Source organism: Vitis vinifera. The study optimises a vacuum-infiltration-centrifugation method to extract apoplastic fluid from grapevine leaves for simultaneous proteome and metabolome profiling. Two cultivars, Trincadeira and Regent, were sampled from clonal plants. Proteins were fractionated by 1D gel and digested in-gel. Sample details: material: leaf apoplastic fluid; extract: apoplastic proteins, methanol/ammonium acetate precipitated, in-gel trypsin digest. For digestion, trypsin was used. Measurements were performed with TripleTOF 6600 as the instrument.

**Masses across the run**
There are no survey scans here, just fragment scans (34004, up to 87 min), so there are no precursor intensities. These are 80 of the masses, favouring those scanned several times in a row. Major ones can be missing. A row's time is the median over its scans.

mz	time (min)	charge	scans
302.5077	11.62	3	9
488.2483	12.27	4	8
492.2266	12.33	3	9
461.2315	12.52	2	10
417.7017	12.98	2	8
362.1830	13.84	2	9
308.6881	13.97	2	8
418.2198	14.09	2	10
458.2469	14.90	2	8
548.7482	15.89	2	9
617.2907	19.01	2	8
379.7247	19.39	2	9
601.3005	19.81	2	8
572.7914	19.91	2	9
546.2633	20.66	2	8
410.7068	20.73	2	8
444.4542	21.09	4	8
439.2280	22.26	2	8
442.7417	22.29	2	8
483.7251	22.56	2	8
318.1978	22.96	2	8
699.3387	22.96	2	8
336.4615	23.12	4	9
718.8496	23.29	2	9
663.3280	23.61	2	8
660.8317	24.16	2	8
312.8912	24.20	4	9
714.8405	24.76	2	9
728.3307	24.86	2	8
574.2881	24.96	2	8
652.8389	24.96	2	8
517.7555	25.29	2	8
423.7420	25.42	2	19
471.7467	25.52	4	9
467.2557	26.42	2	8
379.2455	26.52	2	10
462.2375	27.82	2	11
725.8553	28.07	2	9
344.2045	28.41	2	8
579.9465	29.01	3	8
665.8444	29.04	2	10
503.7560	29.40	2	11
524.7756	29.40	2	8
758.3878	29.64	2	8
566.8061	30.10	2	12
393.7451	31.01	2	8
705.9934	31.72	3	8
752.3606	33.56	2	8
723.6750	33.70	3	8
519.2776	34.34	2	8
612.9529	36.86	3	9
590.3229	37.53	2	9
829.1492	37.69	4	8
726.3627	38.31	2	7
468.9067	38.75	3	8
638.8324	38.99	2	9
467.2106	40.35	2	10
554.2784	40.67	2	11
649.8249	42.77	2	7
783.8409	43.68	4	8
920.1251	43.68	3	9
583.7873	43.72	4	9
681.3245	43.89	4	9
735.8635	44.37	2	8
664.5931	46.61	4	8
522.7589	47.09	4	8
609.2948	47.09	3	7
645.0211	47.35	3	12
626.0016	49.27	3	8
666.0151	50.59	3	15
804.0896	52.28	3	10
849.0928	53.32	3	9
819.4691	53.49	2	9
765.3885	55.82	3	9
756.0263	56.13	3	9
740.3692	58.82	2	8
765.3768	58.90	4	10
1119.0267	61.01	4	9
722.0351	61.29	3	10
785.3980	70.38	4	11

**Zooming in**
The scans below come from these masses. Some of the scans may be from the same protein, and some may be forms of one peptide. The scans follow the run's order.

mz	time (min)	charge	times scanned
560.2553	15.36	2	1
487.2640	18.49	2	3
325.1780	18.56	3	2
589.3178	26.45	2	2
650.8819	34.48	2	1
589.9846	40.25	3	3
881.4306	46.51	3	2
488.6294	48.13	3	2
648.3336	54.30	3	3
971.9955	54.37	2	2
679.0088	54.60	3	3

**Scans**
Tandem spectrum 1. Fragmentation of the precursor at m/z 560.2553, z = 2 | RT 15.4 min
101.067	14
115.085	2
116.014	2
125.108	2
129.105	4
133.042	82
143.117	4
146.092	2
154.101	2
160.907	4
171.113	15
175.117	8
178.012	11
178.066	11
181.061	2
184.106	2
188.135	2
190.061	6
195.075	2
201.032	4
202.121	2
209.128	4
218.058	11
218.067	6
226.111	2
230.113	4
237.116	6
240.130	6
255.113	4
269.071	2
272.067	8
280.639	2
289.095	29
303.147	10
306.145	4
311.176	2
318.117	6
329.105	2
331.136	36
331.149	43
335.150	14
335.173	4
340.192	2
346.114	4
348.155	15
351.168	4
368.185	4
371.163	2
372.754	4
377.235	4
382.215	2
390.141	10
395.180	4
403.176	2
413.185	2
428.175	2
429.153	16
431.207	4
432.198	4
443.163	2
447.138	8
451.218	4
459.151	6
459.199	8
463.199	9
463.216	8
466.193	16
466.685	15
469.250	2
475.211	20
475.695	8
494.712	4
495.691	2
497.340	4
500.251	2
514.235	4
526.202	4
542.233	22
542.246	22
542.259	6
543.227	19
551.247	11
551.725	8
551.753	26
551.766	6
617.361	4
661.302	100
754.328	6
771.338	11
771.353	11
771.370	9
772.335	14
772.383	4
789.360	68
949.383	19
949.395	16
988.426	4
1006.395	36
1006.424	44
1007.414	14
Candidate: LGC[+57.0215]QTPQC[+57.0215]R, probability 0.99
Peaks accounted for: 175.117 y1 | 335.150 y2 | 463.216 y3 | 280.639 y4(2+) | 661.302 y5 | 789.360 y6 | 395.180 y6(2+) | 949.395 y7 | 475.211 y7(2+) | 1006.424 y8 | 171.113 b2 | 331.149 b3 | 459.199 b4 | 318.117 y2-NH3 | 542.246 y4-H2O | 771.353 y6-H2O | 772.335 y6-NH3 | 466.193 y7-H2O(2+) | 466.685 y7-NH3(2+) | 988.426 y8-H2O | 494.712 y8-H2O(2+) | 542.233 b5-H2O | 543.227 b5-NH3 | 143.117 a2 | 303.147 a3 | 431.207 a4 | 551.247 parent-H2O(2+) | 551.753 parent-NH3(2+) | 190.061 int. GC[+57.0215]-CO | 202.121 int. QT-CO | 218.058 int. GC[+57.0215] | 230.113 int. QT | 289.095 int. C[+57.0215]Q | 346.114 int. GC[+57.0215]Q | 390.141 int. C[+57.0215]QT | 133.042 immonium C(cam) | 1007.414 y8 13C

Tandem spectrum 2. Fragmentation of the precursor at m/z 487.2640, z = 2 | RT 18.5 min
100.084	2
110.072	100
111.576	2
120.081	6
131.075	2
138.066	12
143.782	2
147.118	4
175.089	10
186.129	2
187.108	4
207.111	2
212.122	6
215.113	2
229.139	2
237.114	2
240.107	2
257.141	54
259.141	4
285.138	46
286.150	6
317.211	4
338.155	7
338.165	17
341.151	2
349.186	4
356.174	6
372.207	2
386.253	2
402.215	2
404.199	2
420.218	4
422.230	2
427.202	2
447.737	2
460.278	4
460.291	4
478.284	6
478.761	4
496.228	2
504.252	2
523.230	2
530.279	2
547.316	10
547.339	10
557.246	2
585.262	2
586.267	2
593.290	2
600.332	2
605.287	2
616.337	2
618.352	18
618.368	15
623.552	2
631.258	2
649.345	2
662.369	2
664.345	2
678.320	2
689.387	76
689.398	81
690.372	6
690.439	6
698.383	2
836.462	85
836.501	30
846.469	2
Candidate: HFAASAITR, probability 0.99
Peaks accounted for: 460.291 y4 | 547.316 y5 | 618.352 y6 | 689.398 y7 | 836.462 y8 | 285.138 b2 | 356.174 b3 | 427.202 b4 | 585.262 b6 | 698.383 b7 | 259.141 y2-NH3 | 530.279 y5-NH3 | 600.332 y6-H2O | 338.165 b3-H2O | 496.228 b5-H2O | 257.141 a2 | 478.761 parent-NH3(2+) | 110.072 immonium H | 120.081 immonium F

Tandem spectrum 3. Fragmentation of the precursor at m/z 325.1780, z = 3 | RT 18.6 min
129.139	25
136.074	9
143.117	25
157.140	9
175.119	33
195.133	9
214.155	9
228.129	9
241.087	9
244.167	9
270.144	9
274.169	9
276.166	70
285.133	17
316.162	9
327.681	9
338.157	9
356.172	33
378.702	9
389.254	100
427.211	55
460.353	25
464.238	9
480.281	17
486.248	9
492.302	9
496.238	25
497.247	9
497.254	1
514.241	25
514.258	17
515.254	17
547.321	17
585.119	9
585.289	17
The same neutral mass as scan 2, in a different charge state and at about the same time. Shared peaks include scan 2's b2, b3, b4 and y5.
Candidate: HFAASAITR, probability 0.99
Peaks accounted for: 175.119 y1 | 276.166 y2 | 389.254 y3 | 195.133 y3(2+) | 547.321 y5 | 274.169 y5(2+) | 285.133 b2 | 356.172 b3 | 427.211 b4 | 514.241 b5 | 585.289 b6 | 338.157 b3-H2O | 496.238 b5-H2O | 486.248 a5 | 497.247 b5-H2O 13C

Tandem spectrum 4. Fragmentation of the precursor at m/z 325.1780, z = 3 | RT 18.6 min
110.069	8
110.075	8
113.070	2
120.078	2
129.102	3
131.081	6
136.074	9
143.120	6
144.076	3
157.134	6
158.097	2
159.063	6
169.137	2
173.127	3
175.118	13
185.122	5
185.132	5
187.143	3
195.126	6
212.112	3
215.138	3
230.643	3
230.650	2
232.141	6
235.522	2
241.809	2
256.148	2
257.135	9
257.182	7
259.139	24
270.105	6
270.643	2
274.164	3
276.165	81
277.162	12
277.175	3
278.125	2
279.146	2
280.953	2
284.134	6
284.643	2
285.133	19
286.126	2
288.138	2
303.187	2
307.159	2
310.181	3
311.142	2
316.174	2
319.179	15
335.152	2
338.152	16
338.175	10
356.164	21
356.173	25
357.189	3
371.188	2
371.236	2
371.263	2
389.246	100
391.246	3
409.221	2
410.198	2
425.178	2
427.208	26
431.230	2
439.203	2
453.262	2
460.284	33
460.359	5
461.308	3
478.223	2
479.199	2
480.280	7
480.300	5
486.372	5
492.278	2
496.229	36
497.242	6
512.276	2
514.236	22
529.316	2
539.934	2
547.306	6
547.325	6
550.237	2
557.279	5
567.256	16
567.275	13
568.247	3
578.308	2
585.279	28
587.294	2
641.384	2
Same precursor as scan 3 and at about the same time. The peaks in common include that scan's b4, b5, b6, y1, y2, y3, y5 and y5(2+).
Candidate: HFAASAITR, probability 0.99
Peaks accounted for: 175.118 y1 | 276.165 y2 | 389.246 y3 | 195.126 y3(2+) | 460.284 y4 | 230.650 y4(2+) | 547.325 y5 | 274.164 y5(2+) | 285.133 b2 | 356.173 b3 | 427.208 b4 | 514.236 b5 | 585.279 b6 | 158.097 y1-NH3 | 259.139 y2-NH3 | 371.236 y3-H2O | 529.316 y5-H2O | 338.152 b3-H2O | 496.229 b5-H2O | 567.275 b6-H2O | 284.134 b6-H2O(2+) | 257.135 a2 | 557.279 a6 | 319.179 parent-H2O(3+) | 157.134 int. AI-CO | 185.132 int. AI | 187.143 int. IT-CO | 215.138 int. IT | 110.069 immonium H | 120.078 immonium F

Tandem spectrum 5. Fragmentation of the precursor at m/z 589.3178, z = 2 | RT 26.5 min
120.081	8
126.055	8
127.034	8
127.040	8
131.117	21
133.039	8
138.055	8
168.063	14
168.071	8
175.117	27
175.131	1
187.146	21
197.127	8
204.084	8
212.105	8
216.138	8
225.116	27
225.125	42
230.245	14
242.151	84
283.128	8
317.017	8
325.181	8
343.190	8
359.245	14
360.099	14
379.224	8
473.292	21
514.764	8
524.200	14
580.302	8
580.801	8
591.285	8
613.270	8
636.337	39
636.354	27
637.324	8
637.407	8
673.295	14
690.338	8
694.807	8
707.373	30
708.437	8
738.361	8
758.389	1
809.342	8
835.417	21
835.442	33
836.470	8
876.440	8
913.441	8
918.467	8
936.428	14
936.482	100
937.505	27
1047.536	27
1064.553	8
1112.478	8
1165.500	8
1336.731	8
Candidate: LQTQAYNALR, probability 0.99
Peaks accounted for: 175.117 y1 | 359.245 y3 | 473.292 y4 | 636.354 y5 | 707.373 y6 | 835.442 y7 | 936.482 y8 | 1064.553 y9 | 242.151 b2 | 343.190 b3 | 690.338 y6-NH3 | 918.467 y8-H2O | 1047.536 y9-NH3 | 225.125 b2-NH3 | 325.181 b3-H2O | 580.302 parent-H2O(2+) | 580.801 parent-NH3(2+)

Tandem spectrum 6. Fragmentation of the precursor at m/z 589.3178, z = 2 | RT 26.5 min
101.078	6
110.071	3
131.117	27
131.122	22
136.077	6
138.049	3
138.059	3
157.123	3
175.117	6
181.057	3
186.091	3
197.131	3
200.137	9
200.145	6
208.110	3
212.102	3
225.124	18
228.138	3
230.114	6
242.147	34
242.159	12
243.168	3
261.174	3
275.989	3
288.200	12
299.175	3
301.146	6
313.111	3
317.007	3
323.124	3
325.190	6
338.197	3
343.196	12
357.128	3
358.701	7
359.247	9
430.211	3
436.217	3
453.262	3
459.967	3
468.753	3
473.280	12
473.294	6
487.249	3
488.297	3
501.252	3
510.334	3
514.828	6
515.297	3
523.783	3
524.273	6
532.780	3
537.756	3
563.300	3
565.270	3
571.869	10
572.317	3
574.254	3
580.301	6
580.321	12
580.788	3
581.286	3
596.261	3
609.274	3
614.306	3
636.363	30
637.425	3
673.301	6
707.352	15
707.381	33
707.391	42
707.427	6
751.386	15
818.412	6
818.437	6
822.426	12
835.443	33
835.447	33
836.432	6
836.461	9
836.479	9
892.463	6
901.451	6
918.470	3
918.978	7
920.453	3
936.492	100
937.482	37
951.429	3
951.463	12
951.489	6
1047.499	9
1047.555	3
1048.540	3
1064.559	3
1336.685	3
The same precursor as scan 5 and at about the same time. Recurring here: scan 5's y1, y3, y4, y5, y6, y7, y8 and y9.
Candidate: LQTQAYNALR, probability 0.99
Peaks accounted for: 175.117 y1 | 288.200 y2 | 359.247 y3 | 473.280 y4 | 636.363 y5 | 707.381 y6 | 835.443 y7 | 936.492 y8 | 468.753 y8(2+) | 1064.559 y9 | 532.780 y9(2+) | 242.147 b2 | 343.196 b3 | 818.412 y7-NH3 | 918.470 y8-H2O | 1047.499 y9-NH3 | 523.783 y9-H2O(2+) | 225.124 b2-NH3 | 325.190 b3-H2O | 453.262 b4-H2O | 524.273 b5-H2O | 580.321 parent-H2O(2+) | 580.788 parent-NH3(2+) | 186.091 int. NA | 212.102 int. QT-H2O | 230.114 int. QT | 299.175 int. NAL | 301.146 int. TQA | 136.077 immonium Y | 581.286 parent-NH3(2+) 13C | 836.432 y7 13C | 836.461 y7 13C | 937.482 y8 13C

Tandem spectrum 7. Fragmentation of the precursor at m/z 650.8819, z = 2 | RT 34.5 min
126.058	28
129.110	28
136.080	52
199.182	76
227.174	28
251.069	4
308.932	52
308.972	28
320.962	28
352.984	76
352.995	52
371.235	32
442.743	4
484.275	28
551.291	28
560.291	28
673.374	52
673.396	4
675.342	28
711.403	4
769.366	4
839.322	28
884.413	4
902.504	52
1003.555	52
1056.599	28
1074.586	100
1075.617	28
Candidate: LLATTQIGDQIK, probability 0.90
Peaks accounted for: 673.396 y6 | 902.504 y8 | 1003.555 y9 | 1074.586 y10 | 227.174 b2 | 371.235 y3-NH3 | 442.743 y8-H2O(2+) | 1056.599 y10-H2O | 199.182 a2

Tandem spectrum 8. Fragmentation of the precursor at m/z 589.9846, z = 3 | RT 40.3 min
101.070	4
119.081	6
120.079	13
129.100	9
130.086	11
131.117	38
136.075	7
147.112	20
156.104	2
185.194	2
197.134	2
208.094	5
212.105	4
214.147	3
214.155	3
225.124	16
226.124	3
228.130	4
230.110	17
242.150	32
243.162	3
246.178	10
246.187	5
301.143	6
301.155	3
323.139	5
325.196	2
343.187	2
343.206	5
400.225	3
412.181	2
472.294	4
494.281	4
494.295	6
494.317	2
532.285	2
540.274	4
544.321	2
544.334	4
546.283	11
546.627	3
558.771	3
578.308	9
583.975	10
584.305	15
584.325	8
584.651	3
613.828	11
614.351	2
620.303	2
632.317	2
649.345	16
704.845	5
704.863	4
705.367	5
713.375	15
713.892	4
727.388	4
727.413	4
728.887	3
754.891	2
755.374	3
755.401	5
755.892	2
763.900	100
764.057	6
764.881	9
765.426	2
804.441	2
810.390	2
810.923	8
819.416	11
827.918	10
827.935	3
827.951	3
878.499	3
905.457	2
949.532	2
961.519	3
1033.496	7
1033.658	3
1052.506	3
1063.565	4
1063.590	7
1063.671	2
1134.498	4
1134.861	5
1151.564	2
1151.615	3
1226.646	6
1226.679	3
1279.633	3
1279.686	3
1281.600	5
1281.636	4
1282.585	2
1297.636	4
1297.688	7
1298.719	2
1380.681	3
Relative to scan 5, this peptide measures about 590.31 Da heavier. The peaks in common include that scan's b2. Moved by the same mass: scan 5's y1 to 765.426 (y6 here), y4 to 1063.590 (y9 here), y5 to 1226.646 (y10 here), y6 to 1297.688 (y11 here).
Candidate: LQTQAYNALRDTFVK, probability 0.99
Peaks accounted for: 147.112 y1 | 246.178 y2 | 197.134 y3(2+) | 494.295 y4 | 765.426 y6 | 878.499 y7 | 949.532 y8 | 1063.590 y9 | 532.285 y9(2+) | 1226.646 y10 | 613.828 y10(2+) | 1297.688 y11 | 649.345 y11(2+) | 713.375 y12(2+) | 763.900 y13(2+) | 827.935 y14(2+) | 242.150 b2 | 343.206 b3 | 705.367 b6 | 819.416 b7 | 129.100 y1-H2O | 130.086 y1-NH3 | 1279.686 y11-H2O | 704.863 y12-NH3(2+) | 754.891 y13-H2O(2+) | 755.401 y13-NH3(2+) | 225.124 b2-NH3 | 214.155 a2 | 583.975 parent-H2O(3+) | 584.305 parent-NH3(3+) | 212.105 int. QT-H2O | 230.110 int. QT | 301.155 int. TQA | 101.070 immonium Q | 120.079 immonium F | 136.075 immonium Y | 226.124 b2-NH3 13C | 755.892 y13-NH3(2+) 13C

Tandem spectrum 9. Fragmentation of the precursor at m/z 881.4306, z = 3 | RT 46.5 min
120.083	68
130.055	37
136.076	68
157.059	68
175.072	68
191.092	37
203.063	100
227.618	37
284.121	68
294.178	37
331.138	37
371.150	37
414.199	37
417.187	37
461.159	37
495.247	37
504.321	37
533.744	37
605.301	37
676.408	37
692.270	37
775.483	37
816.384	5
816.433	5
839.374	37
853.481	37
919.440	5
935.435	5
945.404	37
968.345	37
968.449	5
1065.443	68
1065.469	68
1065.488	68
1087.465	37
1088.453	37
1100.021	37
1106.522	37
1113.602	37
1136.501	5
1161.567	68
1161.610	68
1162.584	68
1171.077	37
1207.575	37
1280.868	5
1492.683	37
Candidate: DSVDSSTLEFNSAKPSDSVTAPIFK, probability 0.90
Peaks accounted for: 294.178 y2 | 504.321 y4 | 676.408 y6 | 775.483 y7 | 1161.610 y11 | 919.440 y17(2+) | 1113.602 y21(2+) | 1171.077 y22(2+) | 203.063 b2 | 692.270 b7 | 1162.584 y22-NH3(2+) | 284.121 b3-H2O | 175.072 a2 | 120.083 immonium F

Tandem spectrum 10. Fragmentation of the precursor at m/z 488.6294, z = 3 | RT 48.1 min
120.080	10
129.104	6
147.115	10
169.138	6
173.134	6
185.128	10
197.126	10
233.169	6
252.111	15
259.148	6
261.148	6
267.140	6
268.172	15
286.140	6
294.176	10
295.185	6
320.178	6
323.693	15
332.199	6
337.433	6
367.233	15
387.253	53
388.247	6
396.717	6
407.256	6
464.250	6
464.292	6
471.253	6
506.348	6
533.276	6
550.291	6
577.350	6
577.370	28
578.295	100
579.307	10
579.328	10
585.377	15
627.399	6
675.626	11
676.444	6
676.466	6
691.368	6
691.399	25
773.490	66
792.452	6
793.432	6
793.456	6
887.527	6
Candidate: GGHIVNIPVAVIFK, probability 0.99
Peaks accounted for: 147.115 y1 | 294.176 y2 | 407.256 y3 | 506.348 y4 | 577.370 y5 | 676.444 y6 | 773.490 y7 | 387.253 y7(2+) | 252.111 b3 | 464.250 b5 | 578.295 b6 | 691.399 b7 | 887.527 b9 | 129.104 y1-H2O | 471.253 b10-NH3(2+) | 577.350 b12-NH3(2+) | 169.138 int. PV-CO | 197.126 int. PV | 268.172 int. PVA | 367.233 int. PVAV | 627.399 int. PVAVIF | 120.080 immonium F | 579.307 b6 13C

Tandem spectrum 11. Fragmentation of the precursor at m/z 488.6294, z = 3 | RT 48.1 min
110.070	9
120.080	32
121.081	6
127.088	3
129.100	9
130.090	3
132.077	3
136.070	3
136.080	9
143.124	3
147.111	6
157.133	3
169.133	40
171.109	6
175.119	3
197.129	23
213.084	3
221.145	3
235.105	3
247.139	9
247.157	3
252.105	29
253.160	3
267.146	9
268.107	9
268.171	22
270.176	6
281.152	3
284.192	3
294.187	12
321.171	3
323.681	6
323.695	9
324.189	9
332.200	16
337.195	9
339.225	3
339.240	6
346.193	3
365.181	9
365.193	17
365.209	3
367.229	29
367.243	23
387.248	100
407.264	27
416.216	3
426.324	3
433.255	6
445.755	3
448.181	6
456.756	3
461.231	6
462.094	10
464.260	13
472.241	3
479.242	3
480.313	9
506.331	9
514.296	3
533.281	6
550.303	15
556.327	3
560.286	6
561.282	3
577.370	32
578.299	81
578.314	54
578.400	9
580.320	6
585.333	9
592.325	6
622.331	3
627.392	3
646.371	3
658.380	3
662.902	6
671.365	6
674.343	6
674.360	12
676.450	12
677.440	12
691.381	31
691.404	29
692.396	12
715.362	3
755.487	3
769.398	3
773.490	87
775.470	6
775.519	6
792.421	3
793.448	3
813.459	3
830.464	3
Same precursor as scan 10 and at about the same time. The peaks in common include scan 10's b5, b6, y1, y3, y5, y6, y7 and y7(2+).
Candidate: GGHIVNIPVAVIFK, probability 0.99
Peaks accounted for: 147.111 y1 | 294.187 y2 | 407.264 y3 | 506.331 y4 | 577.370 y5 | 676.450 y6 | 773.490 y7 | 387.248 y7(2+) | 252.105 b3 | 365.193 b4 | 464.260 b5 | 578.299 b6 | 691.381 b7 | 346.193 b7(2+) | 129.100 y1-H2O | 130.090 y1-NH3 | 560.286 b6-H2O | 561.282 b6-NH3 | 674.360 b7-NH3 | 337.195 b7-H2O(2+) | 550.303 a6 | 169.133 int. PV-CO | 171.109 int. VA | 197.129 int. PV | 270.176 int. VAV | 284.192 int. AVI | 367.229 int. PVAV | 480.313 int. PVAVI | 627.392 int. PVAVIF | 110.070 immonium H | 120.080 immonium F | 121.081 immonium F 13C | 692.396 b7 13C

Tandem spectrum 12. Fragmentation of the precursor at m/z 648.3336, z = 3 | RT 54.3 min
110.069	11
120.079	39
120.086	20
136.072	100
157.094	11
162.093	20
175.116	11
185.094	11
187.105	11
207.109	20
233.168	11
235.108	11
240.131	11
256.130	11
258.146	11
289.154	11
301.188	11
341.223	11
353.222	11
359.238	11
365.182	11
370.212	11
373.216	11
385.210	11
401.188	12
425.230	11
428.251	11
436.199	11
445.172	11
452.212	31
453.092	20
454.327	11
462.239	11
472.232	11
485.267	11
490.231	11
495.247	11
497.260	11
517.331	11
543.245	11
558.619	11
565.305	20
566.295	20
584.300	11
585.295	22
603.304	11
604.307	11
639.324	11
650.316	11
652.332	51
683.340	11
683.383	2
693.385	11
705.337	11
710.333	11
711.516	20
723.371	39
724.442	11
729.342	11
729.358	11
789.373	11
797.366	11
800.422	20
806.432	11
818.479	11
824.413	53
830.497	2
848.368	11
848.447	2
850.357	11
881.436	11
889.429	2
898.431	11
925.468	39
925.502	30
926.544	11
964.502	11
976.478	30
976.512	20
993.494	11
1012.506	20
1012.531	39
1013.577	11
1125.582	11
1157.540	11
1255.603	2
Candidate: FSPSAIGSALSTTASLYNR, probability 0.99
Peaks accounted for: 175.116 y1 | 289.154 y2 | 452.212 y3 | 565.305 y4 | 652.332 y5 | 723.371 y6 | 824.413 y7 | 925.468 y8 | 1012.506 y9 | 1125.582 y10 | 806.432 y16(2+) | 898.431 y18(2+) | 235.108 b2 | 490.231 b5 | 603.304 b6 | 705.337 y6-H2O | 889.429 y18-H2O(2+) | 401.188 b4-H2O | 585.295 b6-H2O | 729.358 b8-H2O | 207.109 a2 | 240.131 int. IGS-H2O | 256.130 int. PSA | 258.146 int. IGS | 120.079 immonium F | 136.072 immonium Y

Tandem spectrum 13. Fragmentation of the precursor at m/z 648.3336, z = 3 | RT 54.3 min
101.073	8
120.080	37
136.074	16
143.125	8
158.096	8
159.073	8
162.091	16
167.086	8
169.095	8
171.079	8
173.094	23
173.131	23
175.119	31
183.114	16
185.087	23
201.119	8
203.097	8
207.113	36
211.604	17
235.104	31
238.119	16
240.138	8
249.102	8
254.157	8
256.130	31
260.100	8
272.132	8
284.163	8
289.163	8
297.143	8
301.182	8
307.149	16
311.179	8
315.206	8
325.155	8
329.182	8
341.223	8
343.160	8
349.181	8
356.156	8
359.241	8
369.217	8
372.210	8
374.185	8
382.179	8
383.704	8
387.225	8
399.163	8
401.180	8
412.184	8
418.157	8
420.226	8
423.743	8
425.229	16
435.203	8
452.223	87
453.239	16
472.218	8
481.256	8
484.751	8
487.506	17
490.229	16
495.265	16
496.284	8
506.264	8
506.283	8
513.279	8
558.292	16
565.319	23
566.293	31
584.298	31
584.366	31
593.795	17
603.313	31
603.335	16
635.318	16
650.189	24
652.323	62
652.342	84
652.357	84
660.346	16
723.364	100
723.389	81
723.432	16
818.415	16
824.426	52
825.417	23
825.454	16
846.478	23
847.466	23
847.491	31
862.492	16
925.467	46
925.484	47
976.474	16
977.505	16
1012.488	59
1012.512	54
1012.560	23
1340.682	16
Same precursor as scan 12 and at about the same time. The peaks in common include scan 12's b6, y1, y3, y4, y5, y7, y8 and y9.
Candidate: FSPSAIGSALSTTASLYNR, probability 0.99
Peaks accounted for: 175.119 y1 | 289.163 y2 | 452.223 y3 | 565.319 y4 | 652.342 y5 | 723.389 y6 | 824.426 y7 | 925.467 y8 | 1012.512 y9 | 1340.682 y13 | 235.104 b2 | 490.229 b5 | 603.313 b6 | 660.346 b7 | 818.415 b9 | 158.096 y1-NH3 | 272.132 y2-NH3 | 435.203 y3-NH3 | 635.318 y5-NH3 | 401.180 b4-H2O | 472.218 b5-H2O | 207.113 a2 | 238.119 int. PSA-H2O | 256.130 int. PSA | 329.182 int. SAIG | 343.160 int. SPSA | 369.217 int. PSAI | 120.080 immonium F | 136.074 immonium Y | 825.417 y7 13C

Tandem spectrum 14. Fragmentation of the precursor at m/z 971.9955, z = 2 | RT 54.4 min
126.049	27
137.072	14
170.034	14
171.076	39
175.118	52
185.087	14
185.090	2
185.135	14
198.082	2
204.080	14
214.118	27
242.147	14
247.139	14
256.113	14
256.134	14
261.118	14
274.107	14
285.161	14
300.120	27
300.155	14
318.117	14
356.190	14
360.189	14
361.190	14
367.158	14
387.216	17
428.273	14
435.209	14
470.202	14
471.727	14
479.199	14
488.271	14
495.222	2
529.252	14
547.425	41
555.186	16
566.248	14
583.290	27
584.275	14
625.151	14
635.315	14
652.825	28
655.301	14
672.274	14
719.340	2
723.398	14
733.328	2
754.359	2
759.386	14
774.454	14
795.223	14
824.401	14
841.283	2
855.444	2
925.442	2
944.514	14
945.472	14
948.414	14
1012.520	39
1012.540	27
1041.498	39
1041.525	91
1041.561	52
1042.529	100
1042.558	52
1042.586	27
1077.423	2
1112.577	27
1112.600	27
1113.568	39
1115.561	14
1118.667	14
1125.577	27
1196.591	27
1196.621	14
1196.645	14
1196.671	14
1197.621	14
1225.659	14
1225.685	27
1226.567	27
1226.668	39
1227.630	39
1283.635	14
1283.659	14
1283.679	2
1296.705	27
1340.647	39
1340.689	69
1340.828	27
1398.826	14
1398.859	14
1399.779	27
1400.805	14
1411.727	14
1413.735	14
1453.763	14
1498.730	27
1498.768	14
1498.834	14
Same neutral mass as scan 12, at another charge and at about the same time. Recurring here: that scan's y1, y7, y9 and y10.
Candidate: FSPSAIGSALSTTASLYNR, probability 0.90
Peaks accounted for: 175.118 y1 | 723.398 y6 | 824.401 y7 | 925.442 y8 | 1012.520 y9 | 1125.577 y10 | 1196.621 y11 | 1283.659 y12 | 1340.689 y13 | 1453.763 y14 | 435.209 y3-NH3 | 635.315 y5-NH3 | 1197.621 y11 13C

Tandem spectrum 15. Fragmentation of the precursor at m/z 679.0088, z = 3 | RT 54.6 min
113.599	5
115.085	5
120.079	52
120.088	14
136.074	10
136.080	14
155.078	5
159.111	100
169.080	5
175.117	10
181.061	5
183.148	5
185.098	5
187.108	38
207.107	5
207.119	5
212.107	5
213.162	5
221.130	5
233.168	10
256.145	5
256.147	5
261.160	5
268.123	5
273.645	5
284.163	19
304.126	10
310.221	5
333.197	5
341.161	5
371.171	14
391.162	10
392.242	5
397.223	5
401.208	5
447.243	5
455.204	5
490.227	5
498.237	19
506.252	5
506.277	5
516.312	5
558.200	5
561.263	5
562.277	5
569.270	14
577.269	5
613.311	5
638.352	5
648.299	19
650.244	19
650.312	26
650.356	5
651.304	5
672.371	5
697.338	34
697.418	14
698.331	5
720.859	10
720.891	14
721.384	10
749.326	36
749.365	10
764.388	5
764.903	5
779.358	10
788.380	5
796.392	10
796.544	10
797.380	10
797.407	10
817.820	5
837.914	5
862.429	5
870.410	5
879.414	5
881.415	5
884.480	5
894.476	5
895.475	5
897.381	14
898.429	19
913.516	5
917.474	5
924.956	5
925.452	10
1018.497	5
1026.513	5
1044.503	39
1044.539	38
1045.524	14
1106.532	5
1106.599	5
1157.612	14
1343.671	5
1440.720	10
Candidate: SVSSFSPWIFTVGAAAHDR, probability 0.99
Peaks accounted for: 175.117 y1 | 498.237 y4 | 569.270 y5 | 697.338 y7 | 796.392 y8 | 1044.539 y10 | 1157.612 y11 | 1343.671 y12 | 672.371 y12(2+) | 1440.720 y13 | 720.859 y13(2+) | 764.388 y14(2+) | 837.914 y15(2+) | 881.415 y16(2+) | 924.956 y17(2+) | 187.108 b2 | 779.358 y8-NH3 | 879.414 y9-H2O | 1026.513 y10-H2O | 490.227 b5-H2O | 577.269 b6-H2O | 159.111 a2 | 371.171 int. SPW | 397.223 int. PWI | 120.079 immonium F | 698.331 y7 13C | 797.407 y8 13C | 925.452 y17(2+) 13C

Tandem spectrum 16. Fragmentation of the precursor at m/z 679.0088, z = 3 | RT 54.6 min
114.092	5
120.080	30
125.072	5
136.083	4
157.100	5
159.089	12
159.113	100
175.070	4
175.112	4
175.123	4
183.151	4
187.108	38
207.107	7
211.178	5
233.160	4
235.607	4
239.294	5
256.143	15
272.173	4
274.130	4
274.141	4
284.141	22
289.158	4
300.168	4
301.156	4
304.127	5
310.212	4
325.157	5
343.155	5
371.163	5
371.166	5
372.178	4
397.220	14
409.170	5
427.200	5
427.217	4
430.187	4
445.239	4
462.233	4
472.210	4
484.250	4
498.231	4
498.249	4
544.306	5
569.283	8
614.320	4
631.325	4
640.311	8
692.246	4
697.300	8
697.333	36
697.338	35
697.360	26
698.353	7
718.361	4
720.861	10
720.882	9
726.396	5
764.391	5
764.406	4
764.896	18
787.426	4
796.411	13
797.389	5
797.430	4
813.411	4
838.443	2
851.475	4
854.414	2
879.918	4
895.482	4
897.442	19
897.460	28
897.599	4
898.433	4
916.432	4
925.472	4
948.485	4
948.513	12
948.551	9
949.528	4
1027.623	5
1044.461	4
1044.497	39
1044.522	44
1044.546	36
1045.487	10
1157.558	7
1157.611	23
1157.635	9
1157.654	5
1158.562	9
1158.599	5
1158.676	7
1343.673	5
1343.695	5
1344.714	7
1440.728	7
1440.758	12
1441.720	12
Same precursor as scan 15 and at about the same time. Recurring here: that scan's y4, y5, y7, y10, y11, y12, y13 and y14(2+).
Candidate: SVSSFSPWIFTVGAAAHDR, probability 0.99
Peaks accounted for: 175.123 y1 | 427.200 y3 | 498.249 y4 | 569.283 y5 | 640.311 y6 | 697.338 y7 | 796.411 y8 | 897.460 y9 | 1044.522 y10 | 1157.611 y11 | 1343.695 y12 | 1440.728 y13 | 720.882 y13(2+) | 764.391 y14(2+) | 187.108 b2 | 274.141 b3 | 916.432 y17-NH3(2+) | 343.155 b4-H2O | 159.113 a2 | 397.220 int. PWI | 409.170 int. SSFS | 484.250 int. SPWI | 120.080 immonium F | 698.353 y7 13C | 1344.714 y12 13C

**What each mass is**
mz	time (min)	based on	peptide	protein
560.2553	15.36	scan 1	LGC[+57.0215]QTPQC[+57.0215]R	Peptidase A1 domain-containing protein (A0ABY9DKU4)
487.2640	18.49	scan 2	HFAASAITR	Subtilisin-like protease SBT2.2 (A0ABY9CPR8)
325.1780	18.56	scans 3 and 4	HFAASAITR	Subtilisin-like protease SBT2.2 (A0ABY9CPR8)
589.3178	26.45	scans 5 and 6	LQTQAYNALR	Peptidase A1 domain-containing protein (A0ABY9DKU4)
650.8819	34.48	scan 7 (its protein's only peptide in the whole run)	LLATTQIGDQIK	FAS1 domain-containing protein (A0ABY9CVF8) (rests on one peptide)
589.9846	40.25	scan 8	LQTQAYNALRDTFVK	Peptidase A1 domain-containing protein (A0ABY9DKU4)
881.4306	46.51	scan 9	DSVDSSTLEFNSAKPSDSVTAPIFK	Peptidase A1 domain-containing protein (A0ABY9DKU4)
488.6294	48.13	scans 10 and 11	GGHIVNIPVAVIFK	Subtilisin-like protease SBT2.2 (A0ABY9CPR8)
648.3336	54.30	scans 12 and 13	FSPSAIGSALSTTASLYNR	Subtilisin-like protease SBT2.2 (A0ABY9CPR8)
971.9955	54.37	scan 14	FSPSAIGSALSTTASLYNR	Subtilisin-like protease SBT2.2 (A0ABY9CPR8)
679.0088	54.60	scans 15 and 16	SVSSFSPWIFTVGAAAHDR	Subtilisin-like protease SBT2.2 (A0ABY9CPR8)

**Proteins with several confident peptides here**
- Scans 1, 5, 6, 8 and 9: 4 peptides of Peptidase A1 domain-containing protein (VitviT2T_025911, A0ABY9DKU4). These scans cover residues 213-221, 310-334 and 384-398 of its 496 residues.
- Scans 2, 3, 4, 10, 11, 12, 13, 14, 15 and 16: 4 peptides of Subtilisin-like protease SBT2.2 (VitviT2T_015698, A0ABY9CPR8). These scans cover residues 229-237, 369-387, 639-657 and 821-834 of its 842 residues.